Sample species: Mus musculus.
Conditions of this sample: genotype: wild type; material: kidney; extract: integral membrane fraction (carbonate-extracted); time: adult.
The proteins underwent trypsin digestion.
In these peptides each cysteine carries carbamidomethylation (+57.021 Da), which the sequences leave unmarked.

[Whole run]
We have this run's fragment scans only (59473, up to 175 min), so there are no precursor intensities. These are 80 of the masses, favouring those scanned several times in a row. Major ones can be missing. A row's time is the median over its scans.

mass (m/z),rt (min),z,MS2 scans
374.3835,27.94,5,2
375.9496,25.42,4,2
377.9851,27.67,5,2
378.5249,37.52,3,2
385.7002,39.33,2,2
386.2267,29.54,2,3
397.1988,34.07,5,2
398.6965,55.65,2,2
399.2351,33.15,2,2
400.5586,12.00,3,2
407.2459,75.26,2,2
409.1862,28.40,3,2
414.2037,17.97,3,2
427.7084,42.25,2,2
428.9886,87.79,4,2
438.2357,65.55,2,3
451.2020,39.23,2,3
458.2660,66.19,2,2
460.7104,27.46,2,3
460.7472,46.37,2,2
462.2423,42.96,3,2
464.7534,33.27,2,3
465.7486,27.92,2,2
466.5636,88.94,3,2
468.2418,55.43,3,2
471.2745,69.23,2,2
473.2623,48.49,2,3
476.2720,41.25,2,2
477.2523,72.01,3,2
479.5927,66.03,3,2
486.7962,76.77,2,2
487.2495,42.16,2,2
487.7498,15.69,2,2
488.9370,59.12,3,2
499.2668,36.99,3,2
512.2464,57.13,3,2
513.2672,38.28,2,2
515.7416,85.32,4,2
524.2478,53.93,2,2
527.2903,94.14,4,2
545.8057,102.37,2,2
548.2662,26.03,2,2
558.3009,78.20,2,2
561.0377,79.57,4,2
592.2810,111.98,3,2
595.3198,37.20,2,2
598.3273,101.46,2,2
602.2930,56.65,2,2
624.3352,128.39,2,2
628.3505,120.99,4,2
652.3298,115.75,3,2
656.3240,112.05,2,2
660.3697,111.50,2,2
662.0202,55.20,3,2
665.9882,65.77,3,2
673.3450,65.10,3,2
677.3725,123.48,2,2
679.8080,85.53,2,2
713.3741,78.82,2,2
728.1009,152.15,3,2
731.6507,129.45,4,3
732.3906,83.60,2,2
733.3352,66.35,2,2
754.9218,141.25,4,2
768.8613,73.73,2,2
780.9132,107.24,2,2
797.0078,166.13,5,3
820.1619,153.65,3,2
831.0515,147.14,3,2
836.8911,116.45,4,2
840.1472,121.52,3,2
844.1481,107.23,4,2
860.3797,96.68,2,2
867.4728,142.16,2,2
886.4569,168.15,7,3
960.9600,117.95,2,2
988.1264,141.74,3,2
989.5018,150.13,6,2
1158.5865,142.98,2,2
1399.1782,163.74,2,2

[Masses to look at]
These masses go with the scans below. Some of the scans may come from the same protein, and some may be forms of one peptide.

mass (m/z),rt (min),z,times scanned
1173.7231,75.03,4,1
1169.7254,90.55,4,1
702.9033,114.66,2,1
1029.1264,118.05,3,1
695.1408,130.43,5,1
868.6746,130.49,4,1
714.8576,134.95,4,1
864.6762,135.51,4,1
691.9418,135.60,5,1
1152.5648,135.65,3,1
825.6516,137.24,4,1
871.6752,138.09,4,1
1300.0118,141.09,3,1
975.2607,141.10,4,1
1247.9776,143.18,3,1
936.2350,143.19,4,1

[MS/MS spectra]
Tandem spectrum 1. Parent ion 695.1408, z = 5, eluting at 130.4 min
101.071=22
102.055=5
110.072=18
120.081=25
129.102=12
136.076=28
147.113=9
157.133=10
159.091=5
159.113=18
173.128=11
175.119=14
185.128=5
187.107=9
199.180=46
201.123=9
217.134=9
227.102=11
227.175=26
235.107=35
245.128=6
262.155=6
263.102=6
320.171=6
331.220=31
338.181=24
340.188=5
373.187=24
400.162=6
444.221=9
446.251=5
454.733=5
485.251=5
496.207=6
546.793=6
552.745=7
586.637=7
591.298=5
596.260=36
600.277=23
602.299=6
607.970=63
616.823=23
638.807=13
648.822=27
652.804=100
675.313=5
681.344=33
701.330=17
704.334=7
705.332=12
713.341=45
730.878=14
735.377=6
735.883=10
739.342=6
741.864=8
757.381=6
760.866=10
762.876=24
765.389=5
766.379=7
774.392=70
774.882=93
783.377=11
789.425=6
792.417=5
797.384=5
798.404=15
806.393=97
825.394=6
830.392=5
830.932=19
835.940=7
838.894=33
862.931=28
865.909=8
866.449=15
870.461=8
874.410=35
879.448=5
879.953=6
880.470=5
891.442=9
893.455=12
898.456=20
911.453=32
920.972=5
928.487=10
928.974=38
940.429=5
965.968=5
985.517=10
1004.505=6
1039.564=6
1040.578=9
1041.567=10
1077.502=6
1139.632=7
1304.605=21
Hits:
  SLHFDPQDHNLPFQAISVEGM[Oxidation]AIALDYDRR, 0.99
Peak labels: 101.071 imm(Q) | 102.055 imm(E) | 110.072 imm(H) | 120.081 imm(F) | 136.076 imm(Y) | 157.133 int(AI-CO) | 159.113 int(SV-CO) | 173.128 a2+ | 175.119 y1+ | 185.128 int(AI) | 187.107 int(SV) | 201.123 b2+ | 217.134 int(PF-CO) | 235.107 int(FD-CO) | 245.128 int(PF) | 263.102 int(FD) | 320.171 b3-H2O+ | 331.220 y2+ | 338.181 b3+ | 373.187 int(PFQ) | 400.162 int(HFD) | 444.221 int(PFQA) | 446.251 y3+ | 454.733 y7++ | 485.251 b4+ | 546.793 y9++ | 591.298 y4-H2O+ | 596.260 b10++ | 600.277 b5+ | 616.823 y11-CH4SO++ | 648.822 y11++ | 652.804 b11++ | 681.344 y12-CH4SO++ | 701.330 b12++ | 704.334 y12-H2O++ | 705.332 int(PQDHNL) | 713.341 y12++ | 730.878 y13-CH4SO++ | 762.876 y13++ | 774.392 y14-CH4SO++ | 797.384 y14-H2O++ | 806.393 y14++ | 825.394 b7+ | 830.932 y15-CH4SO++ | 838.894 b14++ | 862.931 y15++ | 865.909 b15-NH3++ | 866.449 y16-CH4SO++ | 874.410 b15++ | 891.442 y7-NH3+ | 898.456 y16++ | 965.968 b17-NH3++ | 1004.505 y8-NH3+ | 1304.605 b11+

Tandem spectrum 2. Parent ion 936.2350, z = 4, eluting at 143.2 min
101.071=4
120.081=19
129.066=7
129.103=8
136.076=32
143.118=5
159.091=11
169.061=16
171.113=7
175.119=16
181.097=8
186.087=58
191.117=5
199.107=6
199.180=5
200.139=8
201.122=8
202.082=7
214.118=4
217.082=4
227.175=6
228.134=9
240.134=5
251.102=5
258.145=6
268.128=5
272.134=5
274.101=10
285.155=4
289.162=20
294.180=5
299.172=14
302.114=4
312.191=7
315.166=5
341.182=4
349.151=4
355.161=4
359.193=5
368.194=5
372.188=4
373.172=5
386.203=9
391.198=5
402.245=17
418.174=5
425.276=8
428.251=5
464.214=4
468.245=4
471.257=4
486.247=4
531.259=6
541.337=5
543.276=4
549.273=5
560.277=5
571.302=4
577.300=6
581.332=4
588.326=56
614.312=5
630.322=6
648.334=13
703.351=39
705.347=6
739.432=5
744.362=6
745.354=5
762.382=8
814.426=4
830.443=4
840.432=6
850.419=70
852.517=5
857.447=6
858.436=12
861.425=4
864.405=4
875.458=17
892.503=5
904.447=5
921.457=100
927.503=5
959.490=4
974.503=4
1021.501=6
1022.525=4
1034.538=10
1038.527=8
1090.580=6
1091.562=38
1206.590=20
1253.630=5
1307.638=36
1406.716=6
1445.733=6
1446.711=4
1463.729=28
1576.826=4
Hits:
  GQISYVNLYSGASSPTILLSNIGVTDGIAFDWINR, 0.99
Peak labels: 101.071 imm(Q) | 120.081 imm(F) | 129.066 int(GA) | 136.076 imm(Y) | 143.118 int(IG-CO) | 159.091 imm(W) | 169.061 b2-NH3+ | 171.113 int(IG) | 175.119 y1+ | 181.097 int(PT-H2O) | 186.087 b2+ | 199.107 int(PT) | 199.180 int(IL-CO) | 200.139 int(NL-CO) | 201.122 int(IS) | 202.082 int(SN) | 214.118 int(VN) | 217.082 int(TD) | 227.175 int(IL) | 228.134 int(NL) | 240.134 int(GVT-H2O) | 251.102 int(SY) | 258.145 int(GVT) | 272.134 y2-NH3+ | 274.101 int(TDG) | 285.155 int(NIG) | 289.162 y2+ | 294.180 int(PTI-H2O) | 299.172 b3+ | 302.114 int(DW) | 312.191 int(PTI) | 315.166 int(LSN) | 368.194 b4-H2O+ | 372.188 int(SNIG) | 373.172 int(SSPT) | 386.203 b4+ | 391.198 int(NLY) | 402.245 y3+ | 425.276 int(PTIL) | 428.251 int(LLSN) | 464.214 int(SYVN) | 531.259 b5-H2O+ | 549.273 b5+ | 571.302 y4-NH3+ | 588.326 y4+ | 630.322 b6-H2O+ | 648.334 b6+ | 703.351 y5+ | 744.362 b7-H2O+ | 745.354 b7-NH3+ | 762.382 b7+ | 850.419 y6+ | 857.447 b8-H2O+ | 858.436 b8-NH3+ | 875.458 b8+ | 921.457 y7+ | 1021.501 b9-NH3+ | 1034.538 y8+ | 1038.527 b9+ | 1091.562 y9+ | 1206.590 y10+ | 1253.630 b12+ | 1307.638 y11+ | 1406.716 y12+ | 1445.733 y13-H2O+ | 1446.711 y13-NH3+ | 1463.729 y13+ | 1576.826 y14+

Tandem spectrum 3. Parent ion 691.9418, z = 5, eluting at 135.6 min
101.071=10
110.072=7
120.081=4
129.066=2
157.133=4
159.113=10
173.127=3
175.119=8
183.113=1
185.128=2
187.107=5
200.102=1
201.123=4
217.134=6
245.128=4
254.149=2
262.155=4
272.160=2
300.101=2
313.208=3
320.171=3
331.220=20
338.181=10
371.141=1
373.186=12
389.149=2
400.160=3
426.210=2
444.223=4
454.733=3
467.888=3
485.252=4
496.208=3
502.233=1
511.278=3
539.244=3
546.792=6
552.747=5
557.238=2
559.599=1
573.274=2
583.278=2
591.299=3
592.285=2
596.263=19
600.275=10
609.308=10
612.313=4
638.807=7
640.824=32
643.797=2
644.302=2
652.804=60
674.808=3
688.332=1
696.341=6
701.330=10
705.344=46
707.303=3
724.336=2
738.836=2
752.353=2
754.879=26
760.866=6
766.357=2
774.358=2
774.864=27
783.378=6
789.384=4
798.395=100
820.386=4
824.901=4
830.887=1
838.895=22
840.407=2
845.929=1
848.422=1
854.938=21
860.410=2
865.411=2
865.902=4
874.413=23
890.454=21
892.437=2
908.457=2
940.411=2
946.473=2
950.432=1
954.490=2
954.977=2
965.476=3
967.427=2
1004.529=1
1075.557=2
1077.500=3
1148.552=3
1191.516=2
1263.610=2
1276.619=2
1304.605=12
Compared with scan 1, the neutral mass is about 15.99 Da lighter. The peaks in common include scan 1's b11++, b12++, b14++, b15++, y1+, y2+, y7++ and y9++. Moved by the same mass, divided by the ion's charge: that scan's y11++ to 640.824, y12++ to 705.344, y13++ to 754.879, y14++ to 798.395, y15++ to 854.938.
Hits:
  SLHFDPQDHNLPFQAISVEGMAIALDYDRR, 0.99
Peak labels: 101.071 imm(Q) | 110.072 imm(H) | 120.081 imm(F) | 157.133 int(AI-CO) | 159.113 int(SV-CO) | 173.127 a2+ | 175.119 y1+ | 183.113 b2-H2O+ | 185.128 int(AI) | 187.107 int(SV) | 200.102 int(QA) | 201.123 b2+ | 217.134 int(PF-CO) | 245.128 int(PF) | 254.149 int(AIS-H2O) | 272.160 int(AIS) | 313.208 y2-H2O+ | 320.171 b3-H2O+ | 331.220 y2+ | 338.181 b3+ | 373.186 int(PFQ) | 389.149 int(EGMA) | 400.160 int(HFD) | 444.223 int(PFQA) | 454.733 y7++ | 467.888 b12+++ | 485.252 b4+ | 511.278 y8++ | 539.244 b9++ | 546.792 y9++ | 559.599 b14+++ | 583.278 b15+++ | 591.299 y4-H2O+ | 592.285 y4-NH3+ | 596.263 b10++ | 600.275 b5+ | 609.308 y4+ | 612.313 y10++ | 640.824 y11++ | 643.797 b11-H2O++ | 644.302 b11-H2O++ isotope | 652.804 b11++ | 696.341 y12-H2O++ | 701.330 b12++ | 705.344 y12++ | 707.303 y5-NH3+ | 724.336 y5+ | 754.879 y13++ | 766.357 b13-NH3++ | 774.864 b13++ | 789.384 y14-H2O++ | 798.395 y14++ | 820.386 y6-NH3+ | 838.895 b14++ | 845.929 y15-H2O++ | 854.938 y15++ | 865.411 b15-H2O++ | 865.902 b15-NH3++ | 874.413 b15++ | 890.454 y16++ | 908.457 y7+ | 940.411 b8+ | 954.490 y17++ | 1075.557 y9-NH3+ | 1191.516 b10+ | 1263.610 y11-NH3+ | 1304.605 b11+

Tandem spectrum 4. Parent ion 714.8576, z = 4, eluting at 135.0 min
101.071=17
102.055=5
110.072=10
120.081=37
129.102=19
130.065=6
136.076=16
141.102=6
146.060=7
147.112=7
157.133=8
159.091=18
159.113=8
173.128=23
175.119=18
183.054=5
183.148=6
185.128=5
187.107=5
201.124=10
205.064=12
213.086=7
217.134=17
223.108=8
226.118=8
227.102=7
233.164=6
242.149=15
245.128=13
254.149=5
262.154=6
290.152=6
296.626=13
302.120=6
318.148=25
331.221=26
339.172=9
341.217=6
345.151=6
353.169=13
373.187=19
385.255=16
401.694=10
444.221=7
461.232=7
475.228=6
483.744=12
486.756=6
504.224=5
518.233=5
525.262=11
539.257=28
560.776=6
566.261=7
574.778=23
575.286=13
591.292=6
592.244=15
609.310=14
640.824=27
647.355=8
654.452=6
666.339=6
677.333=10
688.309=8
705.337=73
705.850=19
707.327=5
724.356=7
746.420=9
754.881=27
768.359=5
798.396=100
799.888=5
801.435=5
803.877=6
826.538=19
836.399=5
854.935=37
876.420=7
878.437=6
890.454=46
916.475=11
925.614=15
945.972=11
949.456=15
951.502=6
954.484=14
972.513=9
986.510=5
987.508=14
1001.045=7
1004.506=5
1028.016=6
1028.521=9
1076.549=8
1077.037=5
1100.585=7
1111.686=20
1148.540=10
Against scan 3, the neutral mass is about 599.27 Da lighter. The peaks in common include that scan's y2+, y4+, y11++, y13++, y14++, y15++, y16++ and y17++. Moved by the same mass, divided by the ion's charge: that scan's b10+ to 592.244 (b5+ here), b10++ to 296.626 (b5++ here), b11+ to 705.337 (b6+ here), b11++ to 353.169 (b6++ here), b12++ to 401.694 (b7++ here).
Hits:
  PQDHNLPFQAISVEGMAIALDYDRR, 0.99
Peak labels: 101.071 imm(Q) | 102.055 imm(E) | 110.072 imm(H) | 120.081 imm(F) | 136.076 imm(Y) | 157.133 int(AI-CO) | 159.113 int(SV-CO) | 173.128 int(IS-CO) | 175.119 y1+ | 185.128 int(AI) | 187.107 int(SV) | 201.124 int(IS) | 217.134 int(PF-CO) | 226.118 b2+ | 245.128 int(PF) | 296.626 b5++ | 331.221 y2+ | 353.169 b6++ | 373.187 int(PFQ) | 401.694 b7++ | 444.221 int(PFQA) | 475.228 b8++ | 539.257 b9++ | 566.261 b10-NH3++ | 574.778 b10++ | 591.292 y4-H2O+ | 592.244 b5+ | 609.310 y4+ | 640.824 y11++ | 677.333 a6+ | 688.309 b6-NH3+ | 705.337 b6+ | 754.881 y13++ | 798.396 y14++ | 854.935 y15++ | 890.454 y16++ | 945.972 y17-NH3++ | 949.456 b8+ | 954.484 y17++ | 1004.506 y8-NH3+ | 1028.016 y18++ | 1028.521 y18++ isotope | 1076.549 y19++ | 1148.540 b10+

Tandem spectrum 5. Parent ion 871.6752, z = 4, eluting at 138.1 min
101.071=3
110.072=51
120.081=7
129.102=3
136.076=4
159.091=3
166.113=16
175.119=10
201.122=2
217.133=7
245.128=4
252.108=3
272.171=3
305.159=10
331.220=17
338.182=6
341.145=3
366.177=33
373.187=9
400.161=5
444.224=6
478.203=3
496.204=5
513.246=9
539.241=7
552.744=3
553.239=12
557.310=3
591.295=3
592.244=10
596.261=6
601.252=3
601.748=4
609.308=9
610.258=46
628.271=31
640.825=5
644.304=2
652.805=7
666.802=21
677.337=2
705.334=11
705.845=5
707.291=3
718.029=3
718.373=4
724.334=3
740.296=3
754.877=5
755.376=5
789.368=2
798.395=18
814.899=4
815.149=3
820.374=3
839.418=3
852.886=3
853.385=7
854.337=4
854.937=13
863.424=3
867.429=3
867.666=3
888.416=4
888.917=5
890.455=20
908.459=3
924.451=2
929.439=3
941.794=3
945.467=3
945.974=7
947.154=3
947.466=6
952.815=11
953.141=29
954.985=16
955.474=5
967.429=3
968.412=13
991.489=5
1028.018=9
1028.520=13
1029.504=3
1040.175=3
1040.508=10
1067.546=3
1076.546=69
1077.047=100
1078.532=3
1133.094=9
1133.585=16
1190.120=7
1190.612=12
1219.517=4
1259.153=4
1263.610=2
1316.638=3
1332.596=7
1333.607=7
Against scan 3, this peptide measures about 28.00 Da heavier. The peaks in common include scan 3's y4+, y5+, y7+, y11++, y13++, y14++, y15++ and y16++. Shifted by that mass, divided by the ion's charge: that scan's b3+ to 366.177, b4+ to 513.246, b5+ to 628.271, b8+ to 968.412, b9++ to 553.239.
Hits:
  [Formyl]-SLHFDPQDHNLPFQAISVEGMAIALDYDRR, 0.80
Peak labels: 101.071 imm(Q) | 110.072 imm(H) | 120.081 imm(F) | 136.076 imm(Y) | 166.113 y2++ | 175.119 y1+ | 201.122 a2+ | 217.133 int(PF-CO) | 245.128 int(PF) | 252.108 int(HN) | 305.159 y4++ | 331.220 y2+ | 338.182 a3+ | 341.145 int(DPQ) | 366.177 b3+ | 373.187 int(PFQ) | 400.161 int(HFD) | 444.224 int(PFQA) | 478.203 int(PQDH) | 513.246 b4+ | 553.239 b9++ | 557.310 int(PFQAI) | 591.295 y4-H2O+ | 592.244 int(PQDHN) | 601.252 b10-H2O++ | 601.748 b10-NH3++ | 609.308 y4+ | 610.258 b10++ | 628.271 b5+ | 640.825 y11++ | 666.802 b11++ | 705.334 int(PQDHNL) | 718.029 y19+++ | 724.334 y5+ | 754.877 y13++ | 755.376 y13++ isotope | 798.395 y14++ | 839.418 y22+++ | 852.886 b14++ | 853.385 b7+ | 854.937 y15++ | 867.429 precursor-NH3++++ | 888.416 b15++ | 888.917 b15++ isotope | 890.455 y16++ | 908.459 y7+ | 945.467 y17-H2O++ | 945.974 y17-NH3++ | 952.815 y25+++ | 968.412 b8+ | 1028.018 y18++ | 1028.520 y18++ isotope | 1040.175 y27+++ | 1040.508 y27+++ isotope | 1067.546 y19-H2O++ | 1076.546 y19++ | 1077.047 y19++ isotope | 1133.094 y20++ | 1190.120 y21++ | 1190.612 y21++ isotope | 1219.517 b10+ | 1263.610 y11-NH3+ | 1332.596 b11+ | 1333.607 b11+ isotope

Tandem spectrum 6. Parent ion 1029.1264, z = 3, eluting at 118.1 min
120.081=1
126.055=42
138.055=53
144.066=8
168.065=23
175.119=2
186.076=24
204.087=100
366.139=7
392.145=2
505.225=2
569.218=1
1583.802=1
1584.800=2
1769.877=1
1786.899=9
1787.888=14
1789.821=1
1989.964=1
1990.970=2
Hits:
  EDFLIYSLN[Glycan:HexNAc5Hex3]NSLR, 0.90
Peak labels: 120.081 imm(F) | 138.055 ox HexNAc fragment | 144.066 ox HexNAc fragment | 168.065 ox HexNAc-2H2O | 175.119 y1+ | 186.076 ox HexNAc-H2O | 204.087 ox HexNAc | 366.139 ox HexHexNAc | 392.145 b3+ | 505.225 b4+ | 1583.802 Y0+ | 1584.800 Y0+ isotope | 1786.899 Y1+ | 1787.888 Y1+ isotope | 1989.964 Y2+ | 1990.970 Y2+ isotope

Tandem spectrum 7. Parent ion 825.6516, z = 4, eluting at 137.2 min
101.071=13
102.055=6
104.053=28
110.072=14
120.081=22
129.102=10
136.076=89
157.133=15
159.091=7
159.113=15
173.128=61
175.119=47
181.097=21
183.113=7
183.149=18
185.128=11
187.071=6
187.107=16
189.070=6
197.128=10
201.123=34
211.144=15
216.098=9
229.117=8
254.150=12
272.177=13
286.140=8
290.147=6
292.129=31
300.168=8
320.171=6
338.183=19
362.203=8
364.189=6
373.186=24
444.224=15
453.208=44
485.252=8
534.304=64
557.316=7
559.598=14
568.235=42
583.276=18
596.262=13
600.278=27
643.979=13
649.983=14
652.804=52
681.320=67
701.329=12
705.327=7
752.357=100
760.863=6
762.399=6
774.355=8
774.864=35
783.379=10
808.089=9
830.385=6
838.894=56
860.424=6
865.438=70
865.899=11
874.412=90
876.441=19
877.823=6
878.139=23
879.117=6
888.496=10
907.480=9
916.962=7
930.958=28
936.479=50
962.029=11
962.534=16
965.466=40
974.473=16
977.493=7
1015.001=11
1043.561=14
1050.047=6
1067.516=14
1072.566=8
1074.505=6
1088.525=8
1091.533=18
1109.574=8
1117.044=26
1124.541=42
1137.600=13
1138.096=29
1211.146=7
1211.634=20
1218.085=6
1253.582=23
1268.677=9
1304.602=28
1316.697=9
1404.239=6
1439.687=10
Compared with scan 3, this peptide measures about 156.10 Da lighter. Recurring here: scan 3's b11++, b12++, b13++, b14++, b14+++, b15++, b15+++ and y1+. Shifted by that mass, divided by the ion's charge: that scan's y4+ to 453.208 (y3+ here), y5+ to 568.235 (y4+ here), y7+ to 752.357 (y6+ here), y17++ to 876.441 (y16++ here).
Hits:
  SLHFDPQDHNLPFQAISVEGMAIALDYDR, 0.99
Peak labels: 101.071 imm(Q) | 102.055 imm(E) | 104.053 imm(M) | 110.072 imm(H) | 120.081 imm(F) | 136.076 imm(Y) | 157.133 int(AI-CO) | 159.113 int(SV-CO) | 173.128 a2+ | 175.119 y1+ | 183.113 b2-H2O+ | 183.149 int(LP-CO) | 185.128 int(AI) | 187.071 int(EG) | 187.107 int(SV) | 189.070 int(GM) | 201.123 b2+ | 211.144 int(LP) | 229.117 int(VE) | 286.140 int(VEG) | 290.147 y2+ | 320.171 b3-H2O+ | 338.183 b3+ | 373.186 int(PFQ) | 444.224 int(PFQA) | 453.208 y3+ | 485.252 b4+ | 559.598 b14+++ | 568.235 y4+ | 583.276 b15+++ | 596.262 b10++ | 600.278 b5+ | 649.983 b17+++ | 652.804 b11++ | 681.320 y5+ | 701.329 b12++ | 705.327 int(PQDHNL) | 752.357 y6+ | 774.864 b13++ | 830.385 b14-NH3++ | 838.894 b14++ | 865.438 y7+ | 865.899 b15-NH3++ | 874.412 b15++ | 876.441 y16++ | 930.958 b16++ | 936.479 y8+ | 965.466 b17-H2O++ | 974.473 b17++ | 1015.001 b18-H2O++ | 1067.516 y9+ | 1088.525 b19++ | 1117.044 b20++ | 1124.541 y10+ | 1218.085 b22++ | 1253.582 y11+ | 1304.602 b11+ | 1439.687 y13+
Looks chimeric with: WILQMGFPVITVNTNTGEISQK (3+, m/z 826.10): 300.168 b2+ | 362.203 y3+ | 762.399 y7+ | 977.493 y9+ | 1072.566 b9+ | 1091.533 y10+

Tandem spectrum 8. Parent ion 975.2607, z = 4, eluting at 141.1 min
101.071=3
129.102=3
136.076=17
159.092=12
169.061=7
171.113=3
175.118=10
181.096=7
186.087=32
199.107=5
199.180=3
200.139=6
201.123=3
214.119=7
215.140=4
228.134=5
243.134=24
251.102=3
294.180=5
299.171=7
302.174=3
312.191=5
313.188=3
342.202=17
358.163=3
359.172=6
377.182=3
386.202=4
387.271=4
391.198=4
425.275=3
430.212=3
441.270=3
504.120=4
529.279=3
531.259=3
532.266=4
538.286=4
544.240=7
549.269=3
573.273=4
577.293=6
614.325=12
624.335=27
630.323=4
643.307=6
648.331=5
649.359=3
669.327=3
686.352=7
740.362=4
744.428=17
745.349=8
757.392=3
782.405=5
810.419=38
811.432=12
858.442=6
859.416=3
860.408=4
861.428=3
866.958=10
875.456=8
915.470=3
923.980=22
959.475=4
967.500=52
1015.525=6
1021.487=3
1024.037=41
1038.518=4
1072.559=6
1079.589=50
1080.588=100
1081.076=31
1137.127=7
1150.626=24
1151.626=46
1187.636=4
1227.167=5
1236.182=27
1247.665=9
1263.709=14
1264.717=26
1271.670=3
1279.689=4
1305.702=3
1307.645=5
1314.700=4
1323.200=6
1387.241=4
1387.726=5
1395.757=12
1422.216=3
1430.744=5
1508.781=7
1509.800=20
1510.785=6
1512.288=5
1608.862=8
Relative to scan 2, the neutral mass is about 156.10 Da heavier. The peaks in common include that scan's b2+, b3+, b4+, b5+, b6+, b8+, b9+ and y1+. Shifted by that mass: scan 2's y4+ to 744.428 (y5+ here), y9+ to 1247.665 (y10+ here).
Hits:
  GQISYVNLYSGASSPTILLSNIGVTDGIAFDWINRR, 0.99
Peak labels: 101.071 imm(Q) | 136.076 imm(Y) | 159.092 imm(W) | 169.061 b2-NH3+ | 171.113 int(IG) | 175.118 y1+ | 181.096 int(PT-H2O) | 186.087 b2+ | 199.107 int(PT) | 200.139 int(NL-CO) | 201.123 int(IS) | 214.119 int(VN) | 215.140 int(TI) | 228.134 int(NL) | 251.102 int(SY) | 294.180 int(PTI-H2O) | 299.171 b3+ | 312.191 int(PTI) | 377.182 int(YVN) | 386.202 b4+ | 391.198 int(NLY) | 425.275 int(PTIL) | 531.259 b5-H2O+ | 549.269 b5+ | 624.335 y10++ | 630.323 b6-H2O+ | 648.331 b6+ | 744.428 y5+ | 745.349 b7-NH3+ | 810.419 y14++ | 858.442 b8-NH3+ | 866.958 y15++ | 875.456 b8+ | 915.470 y16-NH3++ | 923.980 y16++ | 967.500 y17++ | 1015.525 y18-NH3++ | 1021.487 b9-NH3+ | 1024.037 y18++ | 1038.518 b9+ | 1080.588 y19++ | 1137.127 y20++ | 1187.636 y21++ | 1227.167 y22-H2O++ | 1236.182 y22++ | 1247.665 y10+ | 1279.689 y23++ | 1314.700 y24-NH3++ | 1323.200 y24++ | 1387.241 y26++ | 1422.216 y27-NH3++ | 1430.744 y27++ | 1512.288 y28++

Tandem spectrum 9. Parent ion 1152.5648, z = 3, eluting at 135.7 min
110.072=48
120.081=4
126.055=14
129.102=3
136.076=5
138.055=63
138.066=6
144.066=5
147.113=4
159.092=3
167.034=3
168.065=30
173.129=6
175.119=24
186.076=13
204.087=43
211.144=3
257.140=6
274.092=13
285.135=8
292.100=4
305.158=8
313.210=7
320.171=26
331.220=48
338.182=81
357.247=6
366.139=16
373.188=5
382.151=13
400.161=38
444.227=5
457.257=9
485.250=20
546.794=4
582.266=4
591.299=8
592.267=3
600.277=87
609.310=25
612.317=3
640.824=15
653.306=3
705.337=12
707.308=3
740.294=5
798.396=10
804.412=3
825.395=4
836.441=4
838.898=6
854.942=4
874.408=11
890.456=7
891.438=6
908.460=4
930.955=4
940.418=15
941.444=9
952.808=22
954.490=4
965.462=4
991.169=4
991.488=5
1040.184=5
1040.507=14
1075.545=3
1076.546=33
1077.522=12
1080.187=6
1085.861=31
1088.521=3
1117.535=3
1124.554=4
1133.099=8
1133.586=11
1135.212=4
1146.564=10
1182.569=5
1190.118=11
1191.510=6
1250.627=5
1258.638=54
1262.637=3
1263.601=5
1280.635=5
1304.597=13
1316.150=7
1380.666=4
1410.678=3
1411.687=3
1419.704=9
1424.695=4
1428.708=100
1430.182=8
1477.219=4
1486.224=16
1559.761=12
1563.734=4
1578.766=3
Same neutral mass as scan 3, in a different charge state and at about the same time. The peaks in common include that scan's y9++, y10++, y11++, y12++, y14++, y15++, y16++ and y17++.
Hits:
  SLHFDPQDHNLPFQAISVEGMAIALDYDRR, 0.99
Peak labels: 110.072 imm(H) | 120.081 imm(F) | 136.076 imm(Y) | 173.129 a2+ | 175.119 y1+ | 211.144 int(LP) | 257.140 int(HF-CO) | 285.135 int(HF) | 305.158 y4++ | 313.210 y2-H2O+ | 320.171 b3-H2O+ | 331.220 y2+ | 338.182 b3+ | 373.188 int(PFQ) | 400.161 int(HFD) | 444.227 int(PFQA) | 457.257 a4+ | 485.250 b4+ | 546.794 y9++ | 582.266 b5-H2O+ | 591.299 y4-H2O+ | 600.277 b5+ | 609.310 y4+ | 612.317 y10++ | 640.824 y11++ | 705.337 y12++ | 707.308 y5-NH3+ | 798.396 y14++ | 825.395 b7+ | 838.898 b14++ | 854.942 y15++ | 874.408 b15++ | 890.456 y16++ | 891.438 y7-NH3+ | 908.460 y7+ | 930.955 b16++ | 940.418 b8+ | 954.490 y17++ | 965.462 b17-H2O++ | 1075.545 y9-NH3+ | 1076.546 y19++ | 1085.861 y28+++ | 1088.521 b19++ | 1133.099 y20++ | 1146.564 precursor-H2O+++ | 1182.569 b21++ | 1190.118 y21++ | 1191.510 b10+ | 1258.638 y22++ | 1262.637 y11-H2O+ | 1263.601 y11-NH3+ | 1280.635 y11+ | 1304.597 b11+ | 1316.150 y23++ | 1419.704 y25-H2O++ | 1428.708 y25++ | 1477.219 y26-H2O++ | 1486.224 y26++ | 1559.761 y27++ | 1578.766 y14-NH3+

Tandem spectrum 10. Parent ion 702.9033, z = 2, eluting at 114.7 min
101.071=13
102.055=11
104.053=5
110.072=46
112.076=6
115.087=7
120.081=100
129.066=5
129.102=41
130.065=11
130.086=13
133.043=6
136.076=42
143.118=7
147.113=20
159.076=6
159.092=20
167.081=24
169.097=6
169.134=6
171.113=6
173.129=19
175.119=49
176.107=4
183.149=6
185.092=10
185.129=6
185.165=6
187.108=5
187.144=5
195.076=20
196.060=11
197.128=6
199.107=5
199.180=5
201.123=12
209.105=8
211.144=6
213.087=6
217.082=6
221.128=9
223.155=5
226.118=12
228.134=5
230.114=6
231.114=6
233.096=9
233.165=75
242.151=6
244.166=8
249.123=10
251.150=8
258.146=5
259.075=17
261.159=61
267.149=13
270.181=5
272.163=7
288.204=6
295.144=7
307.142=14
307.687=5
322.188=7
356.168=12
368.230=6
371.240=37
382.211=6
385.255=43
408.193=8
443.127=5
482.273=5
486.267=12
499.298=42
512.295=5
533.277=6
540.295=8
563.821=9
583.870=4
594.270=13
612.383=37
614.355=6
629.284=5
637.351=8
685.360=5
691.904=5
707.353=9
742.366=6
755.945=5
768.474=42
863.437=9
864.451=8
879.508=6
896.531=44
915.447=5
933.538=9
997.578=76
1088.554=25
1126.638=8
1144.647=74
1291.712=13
Hits:
  IFFTQK[Formyl]LNPIR, 0.90
Peak labels: 101.071 imm(Q) | 120.081 imm(F) | 175.119 y1+ | 183.149 int(PI-CO) | 211.144 int(PI) | 221.128 int(FT-CO) | 228.134 int(LN) | 230.114 int(TQ) | 231.114 int(FT-H2O) | 233.165 a2+ | 249.123 int(FT) | 261.159 b2+ | 267.149 int(FF-CO) | 270.181 int(K[Formyl]L) | 288.204 y2+ | 295.144 int(FF) | 368.230 y3-NH3+ | 385.255 y3+ | 482.273 y4-NH3+ | 499.298 y4+ | 563.821 y9-H2O++ | 612.383 y5+ | 637.351 y10-H2O++ | 768.474 y6+ | 879.508 y7-NH3+ | 896.531 y7+ | 997.578 y8+ | 1126.638 y9-H2O+ | 1144.647 y9+ | 1291.712 y10+

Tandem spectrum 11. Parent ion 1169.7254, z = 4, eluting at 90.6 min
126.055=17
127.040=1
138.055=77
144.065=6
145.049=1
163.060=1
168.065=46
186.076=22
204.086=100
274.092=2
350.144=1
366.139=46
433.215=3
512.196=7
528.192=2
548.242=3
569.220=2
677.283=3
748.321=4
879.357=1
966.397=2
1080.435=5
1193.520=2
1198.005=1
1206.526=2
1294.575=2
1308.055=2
Hits:
  IYYSDFSNQTINSMAEDGSNR carrying about 2264 Da of N-glycan of unsettled composition, 0.90
Peak labels: 138.055 ox HexNAc fragment | 144.065 ox HexNAc fragment | 168.065 ox HexNAc-2H2O | 186.076 ox HexNAc-H2O | 204.086 ox HexNAc | 366.139 ox HexHexNAc | 433.215 y4+ | 512.196 ox HexHexNAcFuc | 528.192 ox Hex2HexNAc | 548.242 y5+ | 677.283 y6+ | 748.321 y7+ | 879.357 y8+ | 966.397 y9+ | 1080.435 y10+ | 1193.520 y11+ | 1206.526 Y0++ | 1294.575 y12+ | 1308.055 Y1++

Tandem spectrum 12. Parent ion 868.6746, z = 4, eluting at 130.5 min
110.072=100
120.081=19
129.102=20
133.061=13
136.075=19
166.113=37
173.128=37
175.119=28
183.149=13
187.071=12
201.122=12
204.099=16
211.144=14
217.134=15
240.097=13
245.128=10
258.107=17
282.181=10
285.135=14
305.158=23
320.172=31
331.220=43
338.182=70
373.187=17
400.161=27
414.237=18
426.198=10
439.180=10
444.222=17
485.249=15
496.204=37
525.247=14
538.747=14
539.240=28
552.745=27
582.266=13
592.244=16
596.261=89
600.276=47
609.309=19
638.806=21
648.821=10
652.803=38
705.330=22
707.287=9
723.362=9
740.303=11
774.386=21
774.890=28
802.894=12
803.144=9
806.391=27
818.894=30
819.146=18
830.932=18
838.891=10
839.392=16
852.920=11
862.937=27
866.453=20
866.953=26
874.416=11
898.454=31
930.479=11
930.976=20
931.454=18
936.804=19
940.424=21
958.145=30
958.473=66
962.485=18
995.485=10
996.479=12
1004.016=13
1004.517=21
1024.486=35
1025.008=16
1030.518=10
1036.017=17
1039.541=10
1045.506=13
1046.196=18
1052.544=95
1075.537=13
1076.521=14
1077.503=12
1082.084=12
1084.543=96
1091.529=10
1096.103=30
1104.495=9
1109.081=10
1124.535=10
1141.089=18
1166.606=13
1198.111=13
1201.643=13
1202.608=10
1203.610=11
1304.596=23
Same neutral mass as scan 1, in a different charge state and at about the same time. Recurring here: that scan's b14++, b15++, y1+, y2+, y11++, y14++, y15++ and y16++.
Hits:
  SLHFDPQDHNLPFQAISVEGM[Oxidation]AIALDYDRR, 0.99
Peak labels: 110.072 imm(H) | 120.081 imm(F) | 136.075 imm(Y) | 166.113 y2++ | 173.128 a2+ | 175.119 y1+ | 183.149 int(LP-CO) | 187.071 int(EG) | 201.122 b2+ | 211.144 int(LP) | 217.134 int(PF-CO) | 245.128 int(PF) | 285.135 int(HF) | 305.158 y4++ | 320.172 b3-H2O+ | 331.220 y2+ | 338.182 b3+ | 373.187 int(PFQ) | 400.161 int(HFD) | 444.222 int(PFQA) | 485.249 b4+ | 539.240 b9++ | 582.266 b5-H2O+ | 592.244 int(PQDHN) | 596.261 b10++ | 600.276 b5+ | 609.309 y4+ | 648.821 y11++ | 652.803 b11++ | 705.330 int(PQDHNL) | 723.362 y19+++ | 806.391 y14++ | 830.932 y15-CH4SO++ | 838.891 b14++ | 839.392 b14++ isotope | 862.937 y15++ | 866.453 y16-CH4SO++ | 866.953 y16-CH4SO++ isotope | 874.416 b15++ | 898.454 y16++ | 930.479 y17-CH4SO++ | 930.976 y17-CH4SO++ isotope | 940.424 b8+ | 958.145 y25+++ | 958.473 y25+++ isotope | 962.485 y17++ | 996.479 y26+++ | 1004.016 y18-CH4SO++ | 1004.517 y8-NH3+ | 1036.017 y18++ | 1045.506 y27+++ | 1052.544 y19-CH4SO++ | 1084.543 y19++ | 1109.081 y20-CH4SO++ | 1141.089 y20++ | 1198.111 y21++ | 1304.596 b11+

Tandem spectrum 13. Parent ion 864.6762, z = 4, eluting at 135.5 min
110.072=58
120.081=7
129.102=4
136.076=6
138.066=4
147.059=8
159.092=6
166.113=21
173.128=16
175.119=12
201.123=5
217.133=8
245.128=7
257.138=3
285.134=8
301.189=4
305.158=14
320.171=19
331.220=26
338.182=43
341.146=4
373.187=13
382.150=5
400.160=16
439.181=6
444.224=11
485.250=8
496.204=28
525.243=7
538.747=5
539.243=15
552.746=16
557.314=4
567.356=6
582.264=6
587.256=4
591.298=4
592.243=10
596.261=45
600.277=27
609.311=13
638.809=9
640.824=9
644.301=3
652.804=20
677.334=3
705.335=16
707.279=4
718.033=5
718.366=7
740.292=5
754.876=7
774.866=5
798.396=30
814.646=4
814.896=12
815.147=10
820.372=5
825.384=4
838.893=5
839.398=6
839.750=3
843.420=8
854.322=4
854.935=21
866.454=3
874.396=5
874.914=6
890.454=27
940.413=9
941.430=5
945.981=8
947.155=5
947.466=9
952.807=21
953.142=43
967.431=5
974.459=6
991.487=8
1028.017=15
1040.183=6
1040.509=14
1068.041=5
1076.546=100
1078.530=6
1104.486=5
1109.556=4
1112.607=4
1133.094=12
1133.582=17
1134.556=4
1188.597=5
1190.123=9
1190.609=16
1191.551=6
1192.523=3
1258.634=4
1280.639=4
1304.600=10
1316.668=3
Same neutral mass as scan 3, at another charge and at about the same time. Recurring here: scan 3's y1+, y2+, y4+, y11++, y13++, y14++, y15++ and y16++.
Hits:
  SLHFDPQDHNLPFQAISVEGMAIALDYDRR, 0.99
Peak labels: 110.072 imm(H) | 120.081 imm(F) | 136.076 imm(Y) | 166.113 y2++ | 173.128 a2+ | 175.119 y1+ | 201.123 b2+ | 217.133 int(PF-CO) | 245.128 int(PF) | 257.138 int(HF-CO) | 285.134 int(HF) | 305.158 y4++ | 320.171 b3-H2O+ | 331.220 y2+ | 338.182 b3+ | 341.146 int(DPQ) | 373.187 int(PFQ) | 400.160 int(HFD) | 444.224 int(PFQA) | 485.250 b4+ | 539.243 b9++ | 582.264 b5-H2O+ | 587.256 b10-H2O++ | 591.298 y4-H2O+ | 592.243 int(PQDHN) | 596.261 b10++ | 600.277 b5+ | 609.311 y4+ | 640.824 y11++ | 652.804 b11++ | 705.335 int(PQDHNL) | 718.033 y19+++ | 718.366 y19+++ isotope | 754.876 y13++ | 774.866 b13++ | 798.396 y14++ | 814.646 y28++++ | 814.896 y28++++ isotope | 815.147 y28++++ 2nd isotope | 825.384 b7+ | 838.893 b14++ | 839.398 b14++ isotope | 854.935 y15++ | 890.454 y16++ | 940.413 b8+ | 952.807 y25+++ | 953.142 y25+++ isotope | 1028.017 y18++ | 1068.041 y19-NH3++ | 1076.546 y19++ | 1133.094 y20++ | 1258.634 y22++ | 1280.639 y11+ | 1304.600 b11+

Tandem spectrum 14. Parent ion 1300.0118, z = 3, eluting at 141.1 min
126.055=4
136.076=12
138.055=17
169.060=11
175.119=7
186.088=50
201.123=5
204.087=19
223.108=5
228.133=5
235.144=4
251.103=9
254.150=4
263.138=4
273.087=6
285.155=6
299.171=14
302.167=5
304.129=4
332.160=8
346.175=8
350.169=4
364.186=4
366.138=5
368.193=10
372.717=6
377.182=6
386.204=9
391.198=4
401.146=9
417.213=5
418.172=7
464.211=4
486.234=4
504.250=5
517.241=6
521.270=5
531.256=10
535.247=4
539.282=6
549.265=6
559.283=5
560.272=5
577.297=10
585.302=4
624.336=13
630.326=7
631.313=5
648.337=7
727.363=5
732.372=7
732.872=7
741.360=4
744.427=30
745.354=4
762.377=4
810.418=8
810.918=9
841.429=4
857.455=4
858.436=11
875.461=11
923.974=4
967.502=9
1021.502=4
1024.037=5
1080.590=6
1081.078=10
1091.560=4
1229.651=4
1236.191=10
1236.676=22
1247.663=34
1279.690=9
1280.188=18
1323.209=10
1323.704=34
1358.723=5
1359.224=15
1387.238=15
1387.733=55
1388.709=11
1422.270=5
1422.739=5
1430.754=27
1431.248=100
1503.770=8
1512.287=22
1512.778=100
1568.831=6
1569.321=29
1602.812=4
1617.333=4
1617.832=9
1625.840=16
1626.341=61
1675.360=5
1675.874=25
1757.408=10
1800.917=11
Same neutral mass as scan 8, in a different charge state and at about the same time. Recurring here: that scan's y17++, y18++, y19++, y23++, y24++, y26++, y27++ and y28++.
Hits:
  GQISYVNLYSGASSPTILLSNIGVTDGIAFDWINRR, 0.99
Peak labels: 136.076 imm(Y) | 169.060 b2-NH3+ | 175.119 y1+ | 186.088 b2+ | 285.155 int(NIG) | 299.171 b3+ | 332.160 int(SYV-H2O) | 346.175 int(ISY-H2O) | 350.169 int(SYV) | 364.186 int(ISY) | 368.193 b4-H2O+ | 372.717 y5++ | 377.182 int(YVN) | 386.204 b4+ | 391.198 int(NLY) | 464.211 int(SYVN) | 521.270 a5+ | 531.256 b5-H2O+ | 539.282 y8++ | 549.265 b5+ | 624.336 y10++ | 630.326 b6-H2O+ | 631.313 b6-NH3+ | 648.337 b6+ | 732.372 y12++ | 732.872 y12++ isotope | 744.427 y5+ | 745.354 b7-NH3+ | 762.377 b7+ | 810.418 y14++ | 810.918 y14++ isotope | 857.455 b8-H2O+ | 858.436 b8-NH3+ | 875.461 b8+ | 923.974 y16++ | 967.502 y17++ | 1021.502 b9-NH3+ | 1024.037 y18++ | 1080.590 y19++ | 1229.651 y10-H2O+ | 1247.663 y10+ | 1279.690 y23++ | 1280.188 y23++ isotope | 1323.209 y24++ | 1358.723 y25++ | 1359.224 y25++ isotope | 1387.238 y26++ | 1430.754 y27++ | 1503.770 y28-NH3++ | 1512.287 y28++ | 1568.831 y29++ | 1602.812 y14-NH3+ | 1617.333 y30-NH3++ | 1617.832 y30-NH3++ isotope | 1625.840 y30++ | 1675.360 y31++

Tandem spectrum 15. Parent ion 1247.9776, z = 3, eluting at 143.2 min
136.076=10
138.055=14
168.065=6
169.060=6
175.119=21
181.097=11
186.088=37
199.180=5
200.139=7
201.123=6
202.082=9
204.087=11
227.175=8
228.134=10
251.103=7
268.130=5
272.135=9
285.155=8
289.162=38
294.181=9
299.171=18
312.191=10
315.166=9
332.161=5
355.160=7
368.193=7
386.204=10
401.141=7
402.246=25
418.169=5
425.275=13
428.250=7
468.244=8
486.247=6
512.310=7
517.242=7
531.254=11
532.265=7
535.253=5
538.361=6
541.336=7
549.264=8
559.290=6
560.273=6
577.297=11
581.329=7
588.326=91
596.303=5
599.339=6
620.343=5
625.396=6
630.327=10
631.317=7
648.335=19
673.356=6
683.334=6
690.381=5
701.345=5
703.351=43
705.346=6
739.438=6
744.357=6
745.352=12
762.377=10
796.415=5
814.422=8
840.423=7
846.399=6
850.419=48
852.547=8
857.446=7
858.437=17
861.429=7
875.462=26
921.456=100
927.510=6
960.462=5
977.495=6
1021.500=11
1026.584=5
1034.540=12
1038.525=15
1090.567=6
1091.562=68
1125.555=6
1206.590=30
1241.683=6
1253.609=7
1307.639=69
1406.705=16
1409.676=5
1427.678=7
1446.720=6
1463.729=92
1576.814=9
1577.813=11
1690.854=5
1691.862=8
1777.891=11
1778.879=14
The same neutral mass as scan 2, in a different charge state and at about the same time. Shared peaks include scan 2's y7+, y8+, y9+, y10+, y11+, y12+, y13+ and y14+.
Hits:
  GQISYVNLYSGASSPTILLSNIGVTDGIAFDWINR, 0.99
Peak labels: 136.076 imm(Y) | 169.060 b2-NH3+ | 175.119 y1+ | 186.088 b2+ | 199.180 int(IL-CO) | 200.139 int(NL-CO) | 201.123 int(IS) | 202.082 int(SN) | 227.175 int(IL) | 228.134 int(NL) | 251.103 int(SY) | 272.135 y2-NH3+ | 285.155 int(NIG) | 289.162 y2+ | 294.181 int(PTI-H2O) | 299.171 b3+ | 312.191 int(PTI) | 315.166 int(LSN) | 368.193 b4-H2O+ | 386.204 b4+ | 402.246 y3+ | 425.275 int(PTIL) | 428.250 int(LLSN) | 531.254 b5-H2O+ | 538.361 int(PTILL) | 549.264 b5+ | 588.326 y4+ | 620.343 a6+ | 630.327 b6-H2O+ | 648.335 b6+ | 703.351 y5+ | 745.352 b7-NH3+ | 762.377 b7+ | 850.419 y6+ | 857.446 b8-H2O+ | 858.437 b8-NH3+ | 875.462 b8+ | 921.456 y7+ | 1021.500 b9-NH3+ | 1034.540 y8+ | 1038.525 b9+ | 1091.562 y9+ | 1125.555 b10+ | 1206.590 y10+ | 1253.609 b12+ | 1307.639 y11+ | 1406.705 y12+ | 1409.676 b14-H2O+ | 1427.678 b14+ | 1463.729 y13+ | 1576.814 y14+ | 1577.813 y14+ isotope | 1690.854 y15+ | 1691.862 y15+ isotope | 1777.891 y16+ | 1778.879 y16+ isotope

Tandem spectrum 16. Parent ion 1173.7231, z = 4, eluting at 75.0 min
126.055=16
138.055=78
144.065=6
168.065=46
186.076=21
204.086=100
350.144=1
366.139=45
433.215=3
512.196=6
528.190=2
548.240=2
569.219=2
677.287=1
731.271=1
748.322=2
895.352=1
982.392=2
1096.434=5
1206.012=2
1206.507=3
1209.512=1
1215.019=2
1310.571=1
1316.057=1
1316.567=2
Hits: none found

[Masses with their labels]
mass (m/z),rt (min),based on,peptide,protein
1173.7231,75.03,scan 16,not assigned,-
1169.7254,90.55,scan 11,"IYYSDFSNQTINSMAEDGSNR with an N-glycan of about 2264 Da, composition not settled",Lrp2
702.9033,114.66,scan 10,IFFTQK[Formyl]LNPIR,Lrp2
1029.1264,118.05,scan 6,EDFLIYSLN[Glycan:HexNAc5Hex3]NSLR,Lrp2
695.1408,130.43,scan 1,SLHFDPQDHNLPFQAISVEGM[Oxidation]AIALDYDRR,Lrp2
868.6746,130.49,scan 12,SLHFDPQDHNLPFQAISVEGM[Oxidation]AIALDYDRR,Lrp2
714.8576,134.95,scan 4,PQDHNLPFQAISVEGMAIALDYDRR,Lrp2
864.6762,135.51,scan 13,SLHFDPQDHNLPFQAISVEGMAIALDYDRR,Lrp2
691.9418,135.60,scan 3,SLHFDPQDHNLPFQAISVEGMAIALDYDRR,Lrp2
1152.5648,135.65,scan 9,SLHFDPQDHNLPFQAISVEGMAIALDYDRR,Lrp2
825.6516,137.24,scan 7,SLHFDPQDHNLPFQAISVEGMAIALDYDR,Lrp2
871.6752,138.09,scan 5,[Formyl]-SLHFDPQDHNLPFQAISVEGMAIALDYDRR (uncertain),"Lrp2, if the peptide is right"
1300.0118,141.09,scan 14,GQISYVNLYSGASSPTILLSNIGVTDGIAFDWINRR,Lrp2
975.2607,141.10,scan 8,GQISYVNLYSGASSPTILLSNIGVTDGIAFDWINRR,Lrp2
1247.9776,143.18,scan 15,GQISYVNLYSGASSPTILLSNIGVTDGIAFDWINR,Lrp2
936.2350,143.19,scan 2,GQISYVNLYSGASSPTILLSNIGVTDGIAFDWINR,Lrp2

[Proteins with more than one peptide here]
- Scans 1, 2, 3, 4, 6, 7, 8, 9, 10, 11, 12, 13, 14 and 15: 8 peptides of Low-density lipoprotein receptor-related protein 2 (Lrp2, A2ARV4). These scans cover residues 2388-2430 and 2434-2501 of its 4660 residues. Scan 5 may belong here too.